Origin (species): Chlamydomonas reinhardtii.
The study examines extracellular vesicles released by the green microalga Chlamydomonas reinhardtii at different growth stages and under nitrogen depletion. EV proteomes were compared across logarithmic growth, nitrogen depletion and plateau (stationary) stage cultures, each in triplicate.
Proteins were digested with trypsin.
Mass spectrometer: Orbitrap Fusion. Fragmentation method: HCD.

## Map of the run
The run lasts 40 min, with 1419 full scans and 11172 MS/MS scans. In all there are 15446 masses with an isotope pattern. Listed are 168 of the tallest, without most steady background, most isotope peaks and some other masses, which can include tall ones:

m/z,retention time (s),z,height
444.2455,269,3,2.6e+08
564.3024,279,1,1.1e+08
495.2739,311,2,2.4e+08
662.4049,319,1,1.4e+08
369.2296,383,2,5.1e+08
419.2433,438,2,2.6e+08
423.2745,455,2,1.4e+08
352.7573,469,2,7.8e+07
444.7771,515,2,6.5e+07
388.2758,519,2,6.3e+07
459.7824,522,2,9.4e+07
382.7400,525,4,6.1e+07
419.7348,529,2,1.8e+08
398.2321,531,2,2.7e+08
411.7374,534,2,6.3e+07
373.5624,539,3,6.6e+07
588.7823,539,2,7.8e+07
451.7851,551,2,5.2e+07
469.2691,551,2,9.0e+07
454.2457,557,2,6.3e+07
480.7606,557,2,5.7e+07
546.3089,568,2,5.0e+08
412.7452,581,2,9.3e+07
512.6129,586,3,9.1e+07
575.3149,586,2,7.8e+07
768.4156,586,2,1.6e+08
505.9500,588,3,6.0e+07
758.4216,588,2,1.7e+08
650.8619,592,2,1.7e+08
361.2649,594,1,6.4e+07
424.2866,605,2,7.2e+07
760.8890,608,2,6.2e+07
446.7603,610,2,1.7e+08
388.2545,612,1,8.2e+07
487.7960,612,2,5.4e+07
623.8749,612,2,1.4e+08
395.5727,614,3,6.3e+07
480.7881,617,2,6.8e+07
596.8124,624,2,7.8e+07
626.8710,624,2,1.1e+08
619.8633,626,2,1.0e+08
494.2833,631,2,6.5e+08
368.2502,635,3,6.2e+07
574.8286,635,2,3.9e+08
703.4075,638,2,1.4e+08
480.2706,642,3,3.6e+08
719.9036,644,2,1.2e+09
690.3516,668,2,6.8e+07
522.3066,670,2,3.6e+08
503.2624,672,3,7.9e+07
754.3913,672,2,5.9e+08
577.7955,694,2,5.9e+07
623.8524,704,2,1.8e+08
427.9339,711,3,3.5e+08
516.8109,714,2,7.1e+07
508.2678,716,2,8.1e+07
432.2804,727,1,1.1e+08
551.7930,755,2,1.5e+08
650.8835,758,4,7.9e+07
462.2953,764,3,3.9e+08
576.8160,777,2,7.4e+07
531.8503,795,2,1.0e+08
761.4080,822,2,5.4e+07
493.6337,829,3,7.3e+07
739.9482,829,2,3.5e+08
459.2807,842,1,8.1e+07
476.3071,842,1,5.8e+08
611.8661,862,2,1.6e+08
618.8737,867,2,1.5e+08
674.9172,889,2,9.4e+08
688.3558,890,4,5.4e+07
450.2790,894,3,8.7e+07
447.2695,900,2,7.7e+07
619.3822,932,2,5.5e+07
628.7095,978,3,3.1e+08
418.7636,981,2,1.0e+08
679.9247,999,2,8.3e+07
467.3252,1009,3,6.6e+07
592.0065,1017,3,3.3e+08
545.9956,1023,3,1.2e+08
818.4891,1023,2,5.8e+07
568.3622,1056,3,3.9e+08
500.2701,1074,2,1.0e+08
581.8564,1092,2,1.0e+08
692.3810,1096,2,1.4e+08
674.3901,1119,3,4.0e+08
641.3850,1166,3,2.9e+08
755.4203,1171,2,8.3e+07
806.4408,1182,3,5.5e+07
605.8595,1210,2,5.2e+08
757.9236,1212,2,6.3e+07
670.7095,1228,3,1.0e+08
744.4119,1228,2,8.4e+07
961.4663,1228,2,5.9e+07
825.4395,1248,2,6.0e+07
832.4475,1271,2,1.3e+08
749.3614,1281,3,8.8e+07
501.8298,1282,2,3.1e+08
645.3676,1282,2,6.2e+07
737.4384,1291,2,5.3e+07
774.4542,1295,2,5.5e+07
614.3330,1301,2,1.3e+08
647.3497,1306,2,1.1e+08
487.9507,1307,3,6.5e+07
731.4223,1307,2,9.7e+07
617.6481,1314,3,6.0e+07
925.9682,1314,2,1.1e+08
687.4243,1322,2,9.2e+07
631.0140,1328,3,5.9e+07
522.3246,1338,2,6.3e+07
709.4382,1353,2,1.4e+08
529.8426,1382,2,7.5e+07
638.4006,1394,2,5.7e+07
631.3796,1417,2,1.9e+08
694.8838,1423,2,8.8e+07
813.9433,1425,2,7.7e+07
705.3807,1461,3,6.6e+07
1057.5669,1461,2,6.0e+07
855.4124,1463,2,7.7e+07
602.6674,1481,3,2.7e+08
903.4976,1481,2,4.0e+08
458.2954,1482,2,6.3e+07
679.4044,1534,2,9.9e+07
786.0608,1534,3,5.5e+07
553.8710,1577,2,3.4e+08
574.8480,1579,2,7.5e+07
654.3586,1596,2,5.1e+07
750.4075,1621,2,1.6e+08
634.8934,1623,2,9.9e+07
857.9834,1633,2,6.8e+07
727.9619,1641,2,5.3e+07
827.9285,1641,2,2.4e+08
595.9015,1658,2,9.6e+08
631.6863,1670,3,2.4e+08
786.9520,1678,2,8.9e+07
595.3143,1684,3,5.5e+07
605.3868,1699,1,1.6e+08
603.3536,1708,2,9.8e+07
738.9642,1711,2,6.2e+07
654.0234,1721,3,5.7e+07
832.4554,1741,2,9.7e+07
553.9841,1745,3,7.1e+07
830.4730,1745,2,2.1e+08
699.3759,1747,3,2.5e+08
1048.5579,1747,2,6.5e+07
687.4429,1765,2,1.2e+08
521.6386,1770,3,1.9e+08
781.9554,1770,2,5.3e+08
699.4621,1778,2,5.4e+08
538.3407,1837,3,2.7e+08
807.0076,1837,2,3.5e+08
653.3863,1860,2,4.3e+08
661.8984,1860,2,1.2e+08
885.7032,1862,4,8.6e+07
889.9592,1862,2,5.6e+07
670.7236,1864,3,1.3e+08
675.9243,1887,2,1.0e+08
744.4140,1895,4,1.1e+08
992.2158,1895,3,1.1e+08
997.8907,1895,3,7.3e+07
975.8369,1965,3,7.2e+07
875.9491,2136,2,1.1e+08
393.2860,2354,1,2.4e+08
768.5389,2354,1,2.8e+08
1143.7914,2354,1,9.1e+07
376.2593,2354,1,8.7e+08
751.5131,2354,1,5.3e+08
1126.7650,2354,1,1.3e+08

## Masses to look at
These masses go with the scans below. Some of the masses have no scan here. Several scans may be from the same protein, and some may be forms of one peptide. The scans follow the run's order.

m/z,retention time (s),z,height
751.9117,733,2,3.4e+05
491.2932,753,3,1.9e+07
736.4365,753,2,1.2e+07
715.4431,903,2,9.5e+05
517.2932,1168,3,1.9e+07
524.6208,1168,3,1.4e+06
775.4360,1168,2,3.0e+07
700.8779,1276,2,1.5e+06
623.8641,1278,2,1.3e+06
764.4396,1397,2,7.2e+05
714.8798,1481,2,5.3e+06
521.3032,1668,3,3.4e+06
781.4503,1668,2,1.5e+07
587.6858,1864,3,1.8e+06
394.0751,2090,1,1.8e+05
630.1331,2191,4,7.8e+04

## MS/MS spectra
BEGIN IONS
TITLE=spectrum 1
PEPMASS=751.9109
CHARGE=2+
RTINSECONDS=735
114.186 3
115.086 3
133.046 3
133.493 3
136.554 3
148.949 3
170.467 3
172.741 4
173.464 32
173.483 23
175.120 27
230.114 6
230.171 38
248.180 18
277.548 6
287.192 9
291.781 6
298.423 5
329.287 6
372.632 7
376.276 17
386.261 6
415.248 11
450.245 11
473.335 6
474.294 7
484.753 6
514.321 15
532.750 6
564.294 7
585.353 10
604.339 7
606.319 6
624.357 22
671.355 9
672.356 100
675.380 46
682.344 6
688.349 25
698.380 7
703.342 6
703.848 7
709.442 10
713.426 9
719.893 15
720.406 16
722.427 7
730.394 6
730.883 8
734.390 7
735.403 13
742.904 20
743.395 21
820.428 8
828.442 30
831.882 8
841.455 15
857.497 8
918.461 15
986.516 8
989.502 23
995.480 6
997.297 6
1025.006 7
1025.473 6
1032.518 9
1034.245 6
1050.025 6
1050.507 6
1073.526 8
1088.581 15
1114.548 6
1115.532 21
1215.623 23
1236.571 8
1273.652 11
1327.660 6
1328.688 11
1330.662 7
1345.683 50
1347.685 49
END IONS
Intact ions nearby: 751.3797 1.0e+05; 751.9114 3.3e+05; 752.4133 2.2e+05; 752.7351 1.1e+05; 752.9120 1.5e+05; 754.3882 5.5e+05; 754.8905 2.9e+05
Putative IDs:
* [TMT6plex]-GQVAQDASSAALR (confident)
Peak identities: 175.120 y1, 230.114 int(SAA), 230.171 intact tag, 287.192 b1, 415.248 b2, 514.321 b3, 585.353 b4, 604.339 y6, 675.380 y7, 713.426 b5, 742.904 parent-18^2+, 743.395 parent-17^2+, 828.442 b6, 918.461 y9, 986.516 b8, 989.502 y10, 1073.526 b9, 1088.581 y11, 1215.623 b11, 1328.688 b12

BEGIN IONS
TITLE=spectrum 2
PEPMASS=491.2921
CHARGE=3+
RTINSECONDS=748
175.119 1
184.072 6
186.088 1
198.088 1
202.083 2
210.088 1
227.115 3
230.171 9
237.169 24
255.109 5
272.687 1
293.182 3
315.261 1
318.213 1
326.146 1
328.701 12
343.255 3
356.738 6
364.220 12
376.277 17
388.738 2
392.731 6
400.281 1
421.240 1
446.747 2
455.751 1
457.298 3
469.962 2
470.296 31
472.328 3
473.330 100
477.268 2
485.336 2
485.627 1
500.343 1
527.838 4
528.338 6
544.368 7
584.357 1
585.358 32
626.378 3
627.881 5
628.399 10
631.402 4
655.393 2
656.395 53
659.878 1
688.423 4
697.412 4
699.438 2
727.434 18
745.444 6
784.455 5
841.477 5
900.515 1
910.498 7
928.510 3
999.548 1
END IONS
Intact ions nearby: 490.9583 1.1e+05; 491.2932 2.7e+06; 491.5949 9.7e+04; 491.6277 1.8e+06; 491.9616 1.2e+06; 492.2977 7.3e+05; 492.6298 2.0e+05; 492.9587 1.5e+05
Putative IDs:
* [TMT6plex]-IGGAGAAGGSAPK[TMT6plex] (confident)
Peak identities: 184.072 int(GGS-18), 186.088 int(GGA), 202.083 int(GGS), 230.171 intact tag, 237.169 y2^2+, 272.687 y3^2+, 315.261 a1, 343.255 b1, 364.220 y6-18^2+, 376.277 y1, 400.281 b2, 457.298 b3, 473.330 y2, 500.343 a4, 528.338 b4, 544.368 y3, 585.358 b5, 628.399 a6, 631.402 y4, 656.395 b6, 688.423 y5, 699.438 a7, 727.434 b7, 745.444 y6, 784.455 b8, 841.477 b9, 900.515 a10, 910.498 b10-18, 928.510 b10, 999.548 b11

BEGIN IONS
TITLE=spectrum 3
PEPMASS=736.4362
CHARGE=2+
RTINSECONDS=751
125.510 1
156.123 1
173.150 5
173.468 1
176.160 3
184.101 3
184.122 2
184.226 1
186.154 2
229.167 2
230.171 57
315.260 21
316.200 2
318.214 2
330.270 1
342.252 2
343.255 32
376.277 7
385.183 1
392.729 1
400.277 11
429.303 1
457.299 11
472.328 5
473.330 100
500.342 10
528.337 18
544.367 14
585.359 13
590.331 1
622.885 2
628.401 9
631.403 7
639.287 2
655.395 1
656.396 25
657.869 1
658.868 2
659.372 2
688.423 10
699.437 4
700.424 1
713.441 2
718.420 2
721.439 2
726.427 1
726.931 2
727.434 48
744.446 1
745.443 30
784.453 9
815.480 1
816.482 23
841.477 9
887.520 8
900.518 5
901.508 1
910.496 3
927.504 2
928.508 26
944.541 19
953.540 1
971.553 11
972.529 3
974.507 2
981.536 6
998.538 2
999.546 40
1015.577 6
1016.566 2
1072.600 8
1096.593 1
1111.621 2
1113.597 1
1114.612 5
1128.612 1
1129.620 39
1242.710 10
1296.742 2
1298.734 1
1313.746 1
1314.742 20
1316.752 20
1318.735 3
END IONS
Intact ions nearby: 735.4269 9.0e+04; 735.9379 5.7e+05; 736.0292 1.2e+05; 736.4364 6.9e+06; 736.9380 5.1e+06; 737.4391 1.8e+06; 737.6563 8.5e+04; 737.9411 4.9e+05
Same neutral mass as scan 2, at another charge and at about the same time. Shared peaks include scan 2's b10, b11, y1, y2, y3, y4, y5 and y6.
Putative IDs:
* [TMT6plex]-IGGAGAAGGSAPK[TMT6plex] (confident)
Peak identities: 230.171 intact tag, 315.260 a1, 343.255 b1, 376.277 y1, 400.277 b2, 429.303 a3, 457.299 b3, 473.330 y2, 500.342 a4, 528.337 b4, 544.367 y3, 585.359 b5, 628.401 a6, 631.403 y4, 656.396 b6, 688.423 y5, 699.437 a7, 727.434 b7, 745.443 y6, 784.453 b8, 816.482 y7, 841.477 b9, 887.520 y8, 900.518 a10, 910.496 b10-18, 928.508 b10, 944.541 y9, 971.553 a11, 981.536 b11-18, 999.546 b11, 1015.577 y10, 1072.600 y11, 1096.593 b12, 1129.620 y12

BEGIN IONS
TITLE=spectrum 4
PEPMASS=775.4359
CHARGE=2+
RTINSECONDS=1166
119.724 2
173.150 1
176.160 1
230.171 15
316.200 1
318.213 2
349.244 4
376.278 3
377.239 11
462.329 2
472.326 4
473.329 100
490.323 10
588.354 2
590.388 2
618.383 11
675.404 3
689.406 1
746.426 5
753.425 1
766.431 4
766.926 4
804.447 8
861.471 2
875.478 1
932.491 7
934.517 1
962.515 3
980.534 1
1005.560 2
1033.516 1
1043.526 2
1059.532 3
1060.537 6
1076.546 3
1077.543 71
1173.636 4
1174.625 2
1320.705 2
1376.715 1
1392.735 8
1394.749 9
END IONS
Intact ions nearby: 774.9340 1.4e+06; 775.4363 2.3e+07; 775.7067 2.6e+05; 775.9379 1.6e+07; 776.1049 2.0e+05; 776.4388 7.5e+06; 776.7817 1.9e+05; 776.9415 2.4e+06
Putative IDs:
* [TMT6plex]-FLQGEGTDPK[TMT6plex] (confident)
Peak identities: 230.171 intact tag, 349.244 a1, 376.278 y1, 377.239 b1, 462.329 a2, 473.329 y2, 490.323 b2, 588.354 y3, 590.388 a3, 618.383 b3, 675.404 b4, 689.406 y4, 746.426 y5, 766.431 parent-18^2+, 766.926 parent-17^2+, 804.447 b5, 861.471 b6, 932.491 y7, 934.517 a7, 962.515 b7, 1043.526 y8-17, 1059.532 b8-18, 1077.543 b8, 1173.636 y9

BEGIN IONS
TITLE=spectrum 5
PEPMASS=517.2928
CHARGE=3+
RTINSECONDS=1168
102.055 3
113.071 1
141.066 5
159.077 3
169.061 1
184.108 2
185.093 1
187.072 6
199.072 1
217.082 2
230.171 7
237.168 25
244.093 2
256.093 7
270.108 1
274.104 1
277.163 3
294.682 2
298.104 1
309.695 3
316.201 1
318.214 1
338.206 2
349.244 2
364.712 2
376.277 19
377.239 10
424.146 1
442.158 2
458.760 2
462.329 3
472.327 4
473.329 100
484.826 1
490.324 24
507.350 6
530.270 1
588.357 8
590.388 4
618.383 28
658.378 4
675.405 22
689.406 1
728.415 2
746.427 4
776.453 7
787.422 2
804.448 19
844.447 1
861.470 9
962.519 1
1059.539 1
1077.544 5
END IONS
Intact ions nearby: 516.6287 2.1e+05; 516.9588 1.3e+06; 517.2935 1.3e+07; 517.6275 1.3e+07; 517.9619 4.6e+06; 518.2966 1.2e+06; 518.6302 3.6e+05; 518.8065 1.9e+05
The same neutral mass as scan 4, at another charge and at about the same time. The peaks in common include that scan's b6, b7, b8, y1, y2, y3, y4 and y5.
Putative IDs:
* [TMT6plex]-FLQGEGTDPK[TMT6plex] (confident)
Peak identities: 102.055 E immonium, 141.066 int(GT-18), 159.077 int(GT), 169.061 int(GE-18), 187.072 int(GE), 199.072 int(TD-18), 217.082 int(TD), 230.171 intact tag, 237.168 y2^2+, 244.093 int(GEG), 256.093 int(GTD-18), 274.104 int(GTD), 294.682 y3^2+, 349.244 a1, 364.712 y5-18^2+, 376.277 y1, 377.239 b1, 462.329 a2, 473.329 y2, 490.324 b2, 588.357 y3, 590.388 a3, 618.383 b3, 658.378 b4-17, 675.405 b4, 689.406 y4, 728.415 y5-18, 746.427 y5, 776.453 a5, 787.422 b5-17, 804.448 b5, 844.447 b6-17, 861.470 b6, 962.519 b7, 1059.539 b8-18, 1077.544 b8

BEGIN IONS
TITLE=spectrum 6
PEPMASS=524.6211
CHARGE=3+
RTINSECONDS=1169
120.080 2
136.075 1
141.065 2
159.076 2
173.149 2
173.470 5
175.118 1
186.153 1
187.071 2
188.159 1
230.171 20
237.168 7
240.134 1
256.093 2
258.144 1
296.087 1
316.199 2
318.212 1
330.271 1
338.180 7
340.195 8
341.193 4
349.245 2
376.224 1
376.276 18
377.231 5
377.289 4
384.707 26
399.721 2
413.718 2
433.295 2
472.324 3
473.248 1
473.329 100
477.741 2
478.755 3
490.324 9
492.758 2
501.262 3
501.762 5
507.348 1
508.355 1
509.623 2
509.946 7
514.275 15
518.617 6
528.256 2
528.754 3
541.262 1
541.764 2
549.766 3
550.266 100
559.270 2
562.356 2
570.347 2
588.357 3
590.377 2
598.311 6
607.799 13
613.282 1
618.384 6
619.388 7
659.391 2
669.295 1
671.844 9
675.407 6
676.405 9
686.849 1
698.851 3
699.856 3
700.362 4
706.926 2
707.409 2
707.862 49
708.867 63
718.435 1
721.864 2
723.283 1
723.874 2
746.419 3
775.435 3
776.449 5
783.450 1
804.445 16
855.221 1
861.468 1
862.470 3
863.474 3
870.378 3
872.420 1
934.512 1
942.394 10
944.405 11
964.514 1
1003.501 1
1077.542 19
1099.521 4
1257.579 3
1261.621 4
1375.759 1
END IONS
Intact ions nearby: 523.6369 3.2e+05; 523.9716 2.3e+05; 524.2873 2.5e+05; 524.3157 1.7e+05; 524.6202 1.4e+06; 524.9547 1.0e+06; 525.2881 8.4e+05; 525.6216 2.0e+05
Putative IDs: no peptide assigned

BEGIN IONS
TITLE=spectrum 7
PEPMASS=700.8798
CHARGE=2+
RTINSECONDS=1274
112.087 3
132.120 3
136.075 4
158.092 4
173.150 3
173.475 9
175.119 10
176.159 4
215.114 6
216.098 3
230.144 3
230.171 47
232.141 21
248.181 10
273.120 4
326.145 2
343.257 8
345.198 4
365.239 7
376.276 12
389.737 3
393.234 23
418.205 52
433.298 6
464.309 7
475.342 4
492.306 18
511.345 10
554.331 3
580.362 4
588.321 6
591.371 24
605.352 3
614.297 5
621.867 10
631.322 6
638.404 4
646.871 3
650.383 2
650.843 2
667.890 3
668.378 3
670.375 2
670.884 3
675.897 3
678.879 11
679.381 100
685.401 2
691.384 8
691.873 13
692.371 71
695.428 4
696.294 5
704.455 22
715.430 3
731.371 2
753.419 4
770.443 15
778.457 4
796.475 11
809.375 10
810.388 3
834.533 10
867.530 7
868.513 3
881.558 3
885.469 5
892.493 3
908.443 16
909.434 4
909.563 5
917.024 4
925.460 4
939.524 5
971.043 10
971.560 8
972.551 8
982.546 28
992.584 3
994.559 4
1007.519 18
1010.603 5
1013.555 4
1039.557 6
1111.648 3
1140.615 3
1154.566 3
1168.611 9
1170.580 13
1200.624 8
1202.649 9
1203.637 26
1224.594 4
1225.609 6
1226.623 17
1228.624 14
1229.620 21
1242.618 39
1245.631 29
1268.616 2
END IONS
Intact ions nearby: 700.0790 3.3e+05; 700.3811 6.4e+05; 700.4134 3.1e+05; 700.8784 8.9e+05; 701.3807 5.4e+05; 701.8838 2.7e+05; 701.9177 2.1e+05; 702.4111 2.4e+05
Putative IDs:
* [TMT6plex]-YVVLYDGEGR as its M+1 isotope (confident)
Peak identities: 112.087 R-17 immonium, 136.075 Y immonium, 158.092 y1-17, 175.119 y1, 215.114 y2-17, 230.171 intact tag, 232.141 y2, 365.239 a1, 393.234 b1, 418.205 y4, 464.309 a2, 492.306 b2, 591.371 b3, 696.294 y6, 704.455 b4, 809.375 y7, 908.443 y8, 982.546 b6, 1007.519 y9, 1140.615 a8, 1168.611 b8

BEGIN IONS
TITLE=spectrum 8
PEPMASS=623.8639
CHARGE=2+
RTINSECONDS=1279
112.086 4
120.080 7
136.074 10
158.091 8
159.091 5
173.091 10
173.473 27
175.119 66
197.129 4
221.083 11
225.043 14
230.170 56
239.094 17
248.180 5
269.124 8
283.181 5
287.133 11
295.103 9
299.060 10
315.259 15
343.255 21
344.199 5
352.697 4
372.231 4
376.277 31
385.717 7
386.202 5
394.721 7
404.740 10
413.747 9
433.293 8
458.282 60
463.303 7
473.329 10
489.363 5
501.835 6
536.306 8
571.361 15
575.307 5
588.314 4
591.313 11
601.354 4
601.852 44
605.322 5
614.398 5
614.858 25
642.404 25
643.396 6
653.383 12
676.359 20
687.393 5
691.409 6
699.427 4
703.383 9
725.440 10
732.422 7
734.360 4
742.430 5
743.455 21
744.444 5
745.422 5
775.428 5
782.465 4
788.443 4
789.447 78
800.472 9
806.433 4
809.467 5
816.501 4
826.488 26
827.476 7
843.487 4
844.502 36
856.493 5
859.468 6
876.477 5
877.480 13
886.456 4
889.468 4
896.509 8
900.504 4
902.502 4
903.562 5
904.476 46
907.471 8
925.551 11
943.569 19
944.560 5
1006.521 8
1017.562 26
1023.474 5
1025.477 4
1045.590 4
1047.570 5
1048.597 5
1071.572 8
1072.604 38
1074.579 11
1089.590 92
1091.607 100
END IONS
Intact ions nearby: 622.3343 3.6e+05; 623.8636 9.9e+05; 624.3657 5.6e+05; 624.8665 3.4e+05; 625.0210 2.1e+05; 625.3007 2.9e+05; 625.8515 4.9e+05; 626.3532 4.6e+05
Putative IDs:
* [TMT6plex]-LDLATTVER (confident)
Peak identities: 112.086 R-17 immonium, 158.091 y1-17, 173.091 int(AT), 175.119 y1, 230.170 intact tag, 287.133 y2-17, 315.259 a1, 343.255 b1, 386.202 y3-17, 458.282 b2, 571.361 b3, 605.322 y5, 614.858 parent-18^2+, 642.404 b4, 676.359 y6, 725.440 b5-18, 743.455 b5, 789.447 y7, 816.501 a6, 826.488 b6-18, 844.502 b6, 886.456 y8-18, 904.476 y8, 925.551 b7-18, 943.569 b7, 1072.604 b8

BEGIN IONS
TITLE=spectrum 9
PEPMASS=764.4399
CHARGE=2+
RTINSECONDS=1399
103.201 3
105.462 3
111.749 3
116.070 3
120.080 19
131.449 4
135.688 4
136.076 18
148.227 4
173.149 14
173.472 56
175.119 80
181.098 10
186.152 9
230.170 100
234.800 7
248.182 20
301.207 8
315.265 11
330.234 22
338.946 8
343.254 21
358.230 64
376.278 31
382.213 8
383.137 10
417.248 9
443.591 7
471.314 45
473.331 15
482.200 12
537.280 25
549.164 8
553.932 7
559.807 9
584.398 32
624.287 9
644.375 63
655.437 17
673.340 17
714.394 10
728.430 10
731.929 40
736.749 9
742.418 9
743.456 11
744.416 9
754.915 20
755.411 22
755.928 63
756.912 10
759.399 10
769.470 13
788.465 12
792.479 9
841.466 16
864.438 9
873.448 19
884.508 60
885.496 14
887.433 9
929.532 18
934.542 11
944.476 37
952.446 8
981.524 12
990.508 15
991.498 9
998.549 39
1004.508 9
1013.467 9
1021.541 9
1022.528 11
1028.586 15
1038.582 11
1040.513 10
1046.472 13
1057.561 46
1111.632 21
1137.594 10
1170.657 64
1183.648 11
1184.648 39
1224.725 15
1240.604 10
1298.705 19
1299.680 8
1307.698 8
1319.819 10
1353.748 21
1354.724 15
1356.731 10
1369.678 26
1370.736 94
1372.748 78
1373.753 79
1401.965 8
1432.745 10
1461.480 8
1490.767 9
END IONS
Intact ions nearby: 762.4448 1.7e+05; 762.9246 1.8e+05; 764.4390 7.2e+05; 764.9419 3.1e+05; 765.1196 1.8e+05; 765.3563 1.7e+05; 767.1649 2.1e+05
Putative IDs:
* [TMT6plex]-QLIANDNLLER (confident)
Peak identities: 175.119 y1, 230.170 intact tag, 330.234 a1, 358.230 b1, 417.248 y3, 471.314 b2, 584.398 b3, 644.375 y5, 655.437 b4, 755.928 parent-17^2+, 759.399 y6, 769.470 b5, 873.448 y7, 884.508 b6, 944.476 y8, 981.524 b7-17, 998.549 b7, 1057.561 y9, 1111.632 b8, 1170.657 y10, 1224.725 b9, 1353.748 b10

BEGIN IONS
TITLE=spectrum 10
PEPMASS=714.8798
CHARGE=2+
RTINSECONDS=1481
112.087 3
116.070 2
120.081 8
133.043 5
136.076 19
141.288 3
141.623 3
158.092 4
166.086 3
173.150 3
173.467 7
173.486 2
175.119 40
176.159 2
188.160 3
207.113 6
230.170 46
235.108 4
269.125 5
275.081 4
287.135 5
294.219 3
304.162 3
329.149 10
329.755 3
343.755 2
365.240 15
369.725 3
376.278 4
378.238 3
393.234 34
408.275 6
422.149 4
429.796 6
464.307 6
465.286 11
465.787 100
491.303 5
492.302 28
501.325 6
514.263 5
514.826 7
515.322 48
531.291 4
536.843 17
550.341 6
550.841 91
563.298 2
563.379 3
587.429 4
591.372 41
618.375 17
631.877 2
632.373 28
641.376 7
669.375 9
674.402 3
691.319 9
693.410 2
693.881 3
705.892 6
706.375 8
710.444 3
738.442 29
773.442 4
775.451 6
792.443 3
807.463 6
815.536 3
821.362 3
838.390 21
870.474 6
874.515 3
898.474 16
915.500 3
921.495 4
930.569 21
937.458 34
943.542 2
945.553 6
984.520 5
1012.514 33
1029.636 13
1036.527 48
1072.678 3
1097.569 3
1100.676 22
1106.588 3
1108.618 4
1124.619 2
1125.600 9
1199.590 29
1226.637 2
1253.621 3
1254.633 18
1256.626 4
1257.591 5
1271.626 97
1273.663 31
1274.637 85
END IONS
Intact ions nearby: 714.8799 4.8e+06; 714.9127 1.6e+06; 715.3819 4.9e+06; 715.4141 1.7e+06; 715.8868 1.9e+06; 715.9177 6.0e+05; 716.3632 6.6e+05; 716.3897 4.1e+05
Putative IDs:
* [TMT6plex]-YVVFC[Carbamidomethyl]NIER (confident)
Peak identities: 112.087 R-17 immonium, 120.081 F immonium, 133.043 C(cam) immonium, 136.076 Y immonium, 158.092 y1-17, 175.119 y1, 230.170 intact tag, 287.135 y2-17, 304.162 y2, 365.240 a1, 393.234 b1, 422.149 int(FC[Carbamidomethyl]N), 464.307 a2, 492.302 b2, 514.263 y4-17, 531.291 y4, 563.379 a3, 591.372 b3, 691.319 y5, 706.375 parent-17^2+, 710.444 a4, 738.442 b4, 821.362 y6-17, 838.390 y6, 870.474 a5, 898.474 b5, 937.458 y7, 984.520 a6, 1012.514 b6, 1036.527 y8, 1125.600 b7, 1254.633 b8

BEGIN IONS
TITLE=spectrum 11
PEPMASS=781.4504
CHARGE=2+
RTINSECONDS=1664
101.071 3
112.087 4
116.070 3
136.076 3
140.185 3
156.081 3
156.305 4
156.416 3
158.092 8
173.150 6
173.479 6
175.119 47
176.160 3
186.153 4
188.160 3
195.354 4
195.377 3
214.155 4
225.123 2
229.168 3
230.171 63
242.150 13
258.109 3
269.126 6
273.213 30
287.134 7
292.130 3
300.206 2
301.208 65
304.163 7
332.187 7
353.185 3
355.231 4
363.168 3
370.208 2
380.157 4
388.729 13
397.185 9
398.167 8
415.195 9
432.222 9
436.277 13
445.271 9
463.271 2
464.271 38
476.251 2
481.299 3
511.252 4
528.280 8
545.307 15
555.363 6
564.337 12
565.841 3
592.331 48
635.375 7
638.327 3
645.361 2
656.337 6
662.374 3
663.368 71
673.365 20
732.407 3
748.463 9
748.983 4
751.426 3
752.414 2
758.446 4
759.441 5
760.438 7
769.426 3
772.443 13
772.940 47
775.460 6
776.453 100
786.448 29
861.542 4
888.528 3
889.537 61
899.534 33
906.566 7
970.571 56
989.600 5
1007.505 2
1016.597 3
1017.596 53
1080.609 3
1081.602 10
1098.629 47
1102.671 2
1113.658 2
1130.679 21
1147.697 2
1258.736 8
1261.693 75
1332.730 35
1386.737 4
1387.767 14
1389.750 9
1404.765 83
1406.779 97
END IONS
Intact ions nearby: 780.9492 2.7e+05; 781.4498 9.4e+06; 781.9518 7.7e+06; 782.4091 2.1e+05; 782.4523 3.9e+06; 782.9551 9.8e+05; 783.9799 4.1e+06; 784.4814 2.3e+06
Putative IDs:
* [TMT6plex]-AYQALLQLQER (confident)
Peak identities: 101.071 Q immonium, 112.087 R-17 immonium, 136.076 Y immonium, 158.092 y1-17, 175.119 y1, 214.155 int(LQ-28), 230.171 intact tag, 242.150 int(LQ), 258.109 int(QE), 273.213 a1, 287.134 y2-17, 292.130 int(YQ), 301.208 b1, 304.163 y2, 363.168 int(YQA), 370.208 int(QLQ), 415.195 y3-17, 432.222 y3, 436.277 a2, 464.271 b2, 476.251 int(YQAL), 528.280 y4-17, 545.307 y4, 564.337 a3, 592.331 b3, 635.375 a4, 645.361 b4-18, 656.337 y5-17, 663.368 b4, 673.365 y5, 758.446 b5-18, 769.426 y6-17, 772.443 parent-18^2+, 772.940 parent-17^2+, 776.453 b5, 786.448 y6, 861.542 a6, 889.537 b6, 899.534 y7, 970.571 y8, 989.600 a7, 1017.596 b7, 1080.609 y9-18, 1081.602 y9-17, 1098.629 y9, 1113.658 b8-17, 1130.679 b8, 1258.736 b9, 1261.693 y10

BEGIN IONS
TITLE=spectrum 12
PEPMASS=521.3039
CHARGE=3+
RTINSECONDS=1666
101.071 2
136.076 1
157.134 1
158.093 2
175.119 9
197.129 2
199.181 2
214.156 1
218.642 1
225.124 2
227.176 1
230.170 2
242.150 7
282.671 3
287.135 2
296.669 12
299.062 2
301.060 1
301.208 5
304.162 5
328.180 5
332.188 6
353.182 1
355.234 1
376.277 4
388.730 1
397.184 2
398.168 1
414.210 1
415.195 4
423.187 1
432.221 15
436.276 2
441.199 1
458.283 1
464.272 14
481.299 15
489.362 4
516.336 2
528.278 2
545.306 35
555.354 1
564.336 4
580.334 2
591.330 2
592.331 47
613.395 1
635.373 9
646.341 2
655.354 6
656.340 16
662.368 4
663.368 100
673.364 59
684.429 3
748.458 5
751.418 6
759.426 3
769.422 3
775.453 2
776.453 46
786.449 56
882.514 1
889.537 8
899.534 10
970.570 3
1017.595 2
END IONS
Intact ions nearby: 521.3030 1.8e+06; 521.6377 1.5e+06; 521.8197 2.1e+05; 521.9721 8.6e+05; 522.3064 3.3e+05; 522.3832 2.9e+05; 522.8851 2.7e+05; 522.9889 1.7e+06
Same neutral mass as scan 11, in a different charge state and at about the same time. Shared peaks include scan 11's y1, y2, y3, y4, y5, y6, y7 and y8.
Putative IDs:
* [TMT6plex]-AYQALLQLQER (confident)
Peak identities: 101.071 Q immonium, 136.076 Y immonium, 158.093 y1-17, 175.119 y1, 199.181 int(LL-28), 214.156 int(LQ-28), 227.176 int(LL), 230.170 intact tag, 242.150 int(LQ), 287.135 y2-17, 301.208 b1, 304.162 y2, 328.180 y5-18^2+, 355.234 int(LLQ), 414.210 y3-18, 415.195 y3-17, 432.221 y3, 436.276 a2, 464.272 b2, 528.278 y4-17, 545.306 y4, 564.336 a3, 592.331 b3, 635.373 a4, 646.341 b4-17, 655.354 y5-18, 656.340 y5-17, 663.368 b4, 673.364 y5, 748.458 a5, 759.426 b5-17, 769.422 y6-17, 776.453 b5, 786.449 y6, 882.514 y7-17, 889.537 b6, 899.534 y7, 970.570 y8, 1017.595 b7

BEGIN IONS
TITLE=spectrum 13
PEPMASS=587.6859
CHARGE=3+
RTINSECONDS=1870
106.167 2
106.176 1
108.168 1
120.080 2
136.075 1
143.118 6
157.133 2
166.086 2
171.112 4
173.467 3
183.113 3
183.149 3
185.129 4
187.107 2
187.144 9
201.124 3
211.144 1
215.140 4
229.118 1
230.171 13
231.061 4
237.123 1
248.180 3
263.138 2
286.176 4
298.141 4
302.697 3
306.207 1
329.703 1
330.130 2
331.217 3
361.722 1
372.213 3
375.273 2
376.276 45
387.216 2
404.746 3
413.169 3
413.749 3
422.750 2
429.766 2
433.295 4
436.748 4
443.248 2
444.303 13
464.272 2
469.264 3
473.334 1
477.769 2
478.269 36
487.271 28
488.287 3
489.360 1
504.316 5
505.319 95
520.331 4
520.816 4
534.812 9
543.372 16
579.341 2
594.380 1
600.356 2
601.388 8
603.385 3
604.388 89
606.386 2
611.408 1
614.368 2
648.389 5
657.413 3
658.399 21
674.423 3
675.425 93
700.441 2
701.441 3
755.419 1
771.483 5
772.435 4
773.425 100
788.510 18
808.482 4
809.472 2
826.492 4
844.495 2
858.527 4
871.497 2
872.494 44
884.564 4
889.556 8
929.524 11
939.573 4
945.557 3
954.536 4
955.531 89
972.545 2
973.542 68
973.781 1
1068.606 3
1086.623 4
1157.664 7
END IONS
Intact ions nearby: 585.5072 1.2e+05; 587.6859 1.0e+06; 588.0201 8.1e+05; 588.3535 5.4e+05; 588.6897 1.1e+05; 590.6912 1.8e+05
Putative IDs:
* [TMT6plex]-TIVDDVTIAVEK[TMT6plex] (confident)
Peak identities: 143.118 int(AV-28), 157.133 int(IA-28), 171.112 int(AV), 183.113 int(VT-18), 185.129 int(IA), 187.144 int(TI-28), 201.124 int(VT), 215.140 int(TI), 229.118 int(VE), 230.171 intact tag, 231.061 int(DD), 286.176 int(TIA), 302.697 y3^2+, 329.703 y4-17^2+, 330.130 int(VDD), 331.217 b1, 376.276 y1, 444.303 b2, 505.319 y2, 543.372 b3, 604.388 y3, 657.413 y4-18, 658.399 b4, 675.425 y4, 755.419 b5-18, 771.483 y5-17, 773.425 b5, 788.510 y5, 844.495 a6, 872.494 b6, 889.556 y6, 955.531 b7-18, 973.542 b7, 1068.606 b8-18, 1086.623 b8, 1157.664 b9

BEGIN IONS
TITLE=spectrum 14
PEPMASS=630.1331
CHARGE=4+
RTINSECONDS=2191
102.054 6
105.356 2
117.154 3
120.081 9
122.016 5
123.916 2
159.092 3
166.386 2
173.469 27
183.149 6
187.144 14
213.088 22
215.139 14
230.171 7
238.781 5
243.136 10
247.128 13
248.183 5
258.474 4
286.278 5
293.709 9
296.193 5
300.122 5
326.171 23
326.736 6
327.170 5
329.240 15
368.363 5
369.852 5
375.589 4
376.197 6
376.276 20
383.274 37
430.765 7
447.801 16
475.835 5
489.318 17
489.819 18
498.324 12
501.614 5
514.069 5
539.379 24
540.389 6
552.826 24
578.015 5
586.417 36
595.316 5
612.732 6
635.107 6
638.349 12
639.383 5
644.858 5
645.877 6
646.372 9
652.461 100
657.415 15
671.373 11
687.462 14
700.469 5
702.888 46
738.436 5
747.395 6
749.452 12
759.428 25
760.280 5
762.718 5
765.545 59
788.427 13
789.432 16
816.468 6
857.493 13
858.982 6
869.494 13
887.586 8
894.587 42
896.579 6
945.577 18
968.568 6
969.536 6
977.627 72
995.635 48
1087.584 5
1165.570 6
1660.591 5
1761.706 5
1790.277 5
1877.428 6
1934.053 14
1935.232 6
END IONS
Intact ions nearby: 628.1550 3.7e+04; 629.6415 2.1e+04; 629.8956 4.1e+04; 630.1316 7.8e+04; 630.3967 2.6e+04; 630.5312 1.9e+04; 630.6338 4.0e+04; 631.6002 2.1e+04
Putative IDs:
* [TMT6plex]-K[TMT6plex]DGTPFWNLLTVTPIK[TMT6plex] (confident)
Peak identities: 120.081 F immonium, 159.092 W immonium, 230.171 intact tag, 293.709 y3^2+, 376.276 y1, 430.765 b4^2+, 552.826 b6^2+, 586.417 y3, 687.462 y4, 702.888 b8^2+, 759.428 b9^2+, 857.493 b11-18^2+

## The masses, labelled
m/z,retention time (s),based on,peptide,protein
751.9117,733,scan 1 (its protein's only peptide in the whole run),[TMT6plex]-GQVAQDASSAALR,Non-specific serine/threonine protein kinase (A0A2K3E138) (rests on one peptide)
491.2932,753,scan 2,[TMT6plex]-IGGAGAAGGSAPK[TMT6plex],PHOT
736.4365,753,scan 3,[TMT6plex]-IGGAGAAGGSAPK[TMT6plex],PHOT
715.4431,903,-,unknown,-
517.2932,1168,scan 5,[TMT6plex]-FLQGEGTDPK[TMT6plex],PHOT
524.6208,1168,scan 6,unknown,-
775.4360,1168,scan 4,[TMT6plex]-FLQGEGTDPK[TMT6plex],PHOT
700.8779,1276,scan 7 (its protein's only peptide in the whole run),[TMT6plex]-YVVLYDGEGR as its M+1 isotope,EGF-like domain-containing protein (A0A2K3D2B6) (rests on one peptide)
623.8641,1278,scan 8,[TMT6plex]-LDLATTVER,PHOT
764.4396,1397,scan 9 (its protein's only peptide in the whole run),[TMT6plex]-QLIANDNLLER,Disease resistance R13L4/SHOC-2-like LRR domain-containing protein (A0A2K3DUZ3) (rests on one peptide)
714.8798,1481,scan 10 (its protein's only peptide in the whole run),[TMT6plex]-YVVFC[Carbamidomethyl]NIER,Sulfatase N-terminal domain-containing protein (A0A2K3DUM3) (rests on one peptide)
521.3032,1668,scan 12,[TMT6plex]-AYQALLQLQER,PHOT
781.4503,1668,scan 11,[TMT6plex]-AYQALLQLQER,PHOT
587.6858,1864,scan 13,[TMT6plex]-TIVDDVTIAVEK[TMT6plex],PHOT
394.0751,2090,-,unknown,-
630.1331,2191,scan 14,[TMT6plex]-K[TMT6plex]DGTPFWNLLTVTPIK[TMT6plex],PHOT

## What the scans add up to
- Scans 2, 3, 4, 5, 8, 11, 12, 13 and 14: 6 peptides of Phototropin (PHOT, Q8LPD9). These scans cover residues 59-68, 92-107, 155-166, 202-210, 385-395 and 564-576 of its 749 residues.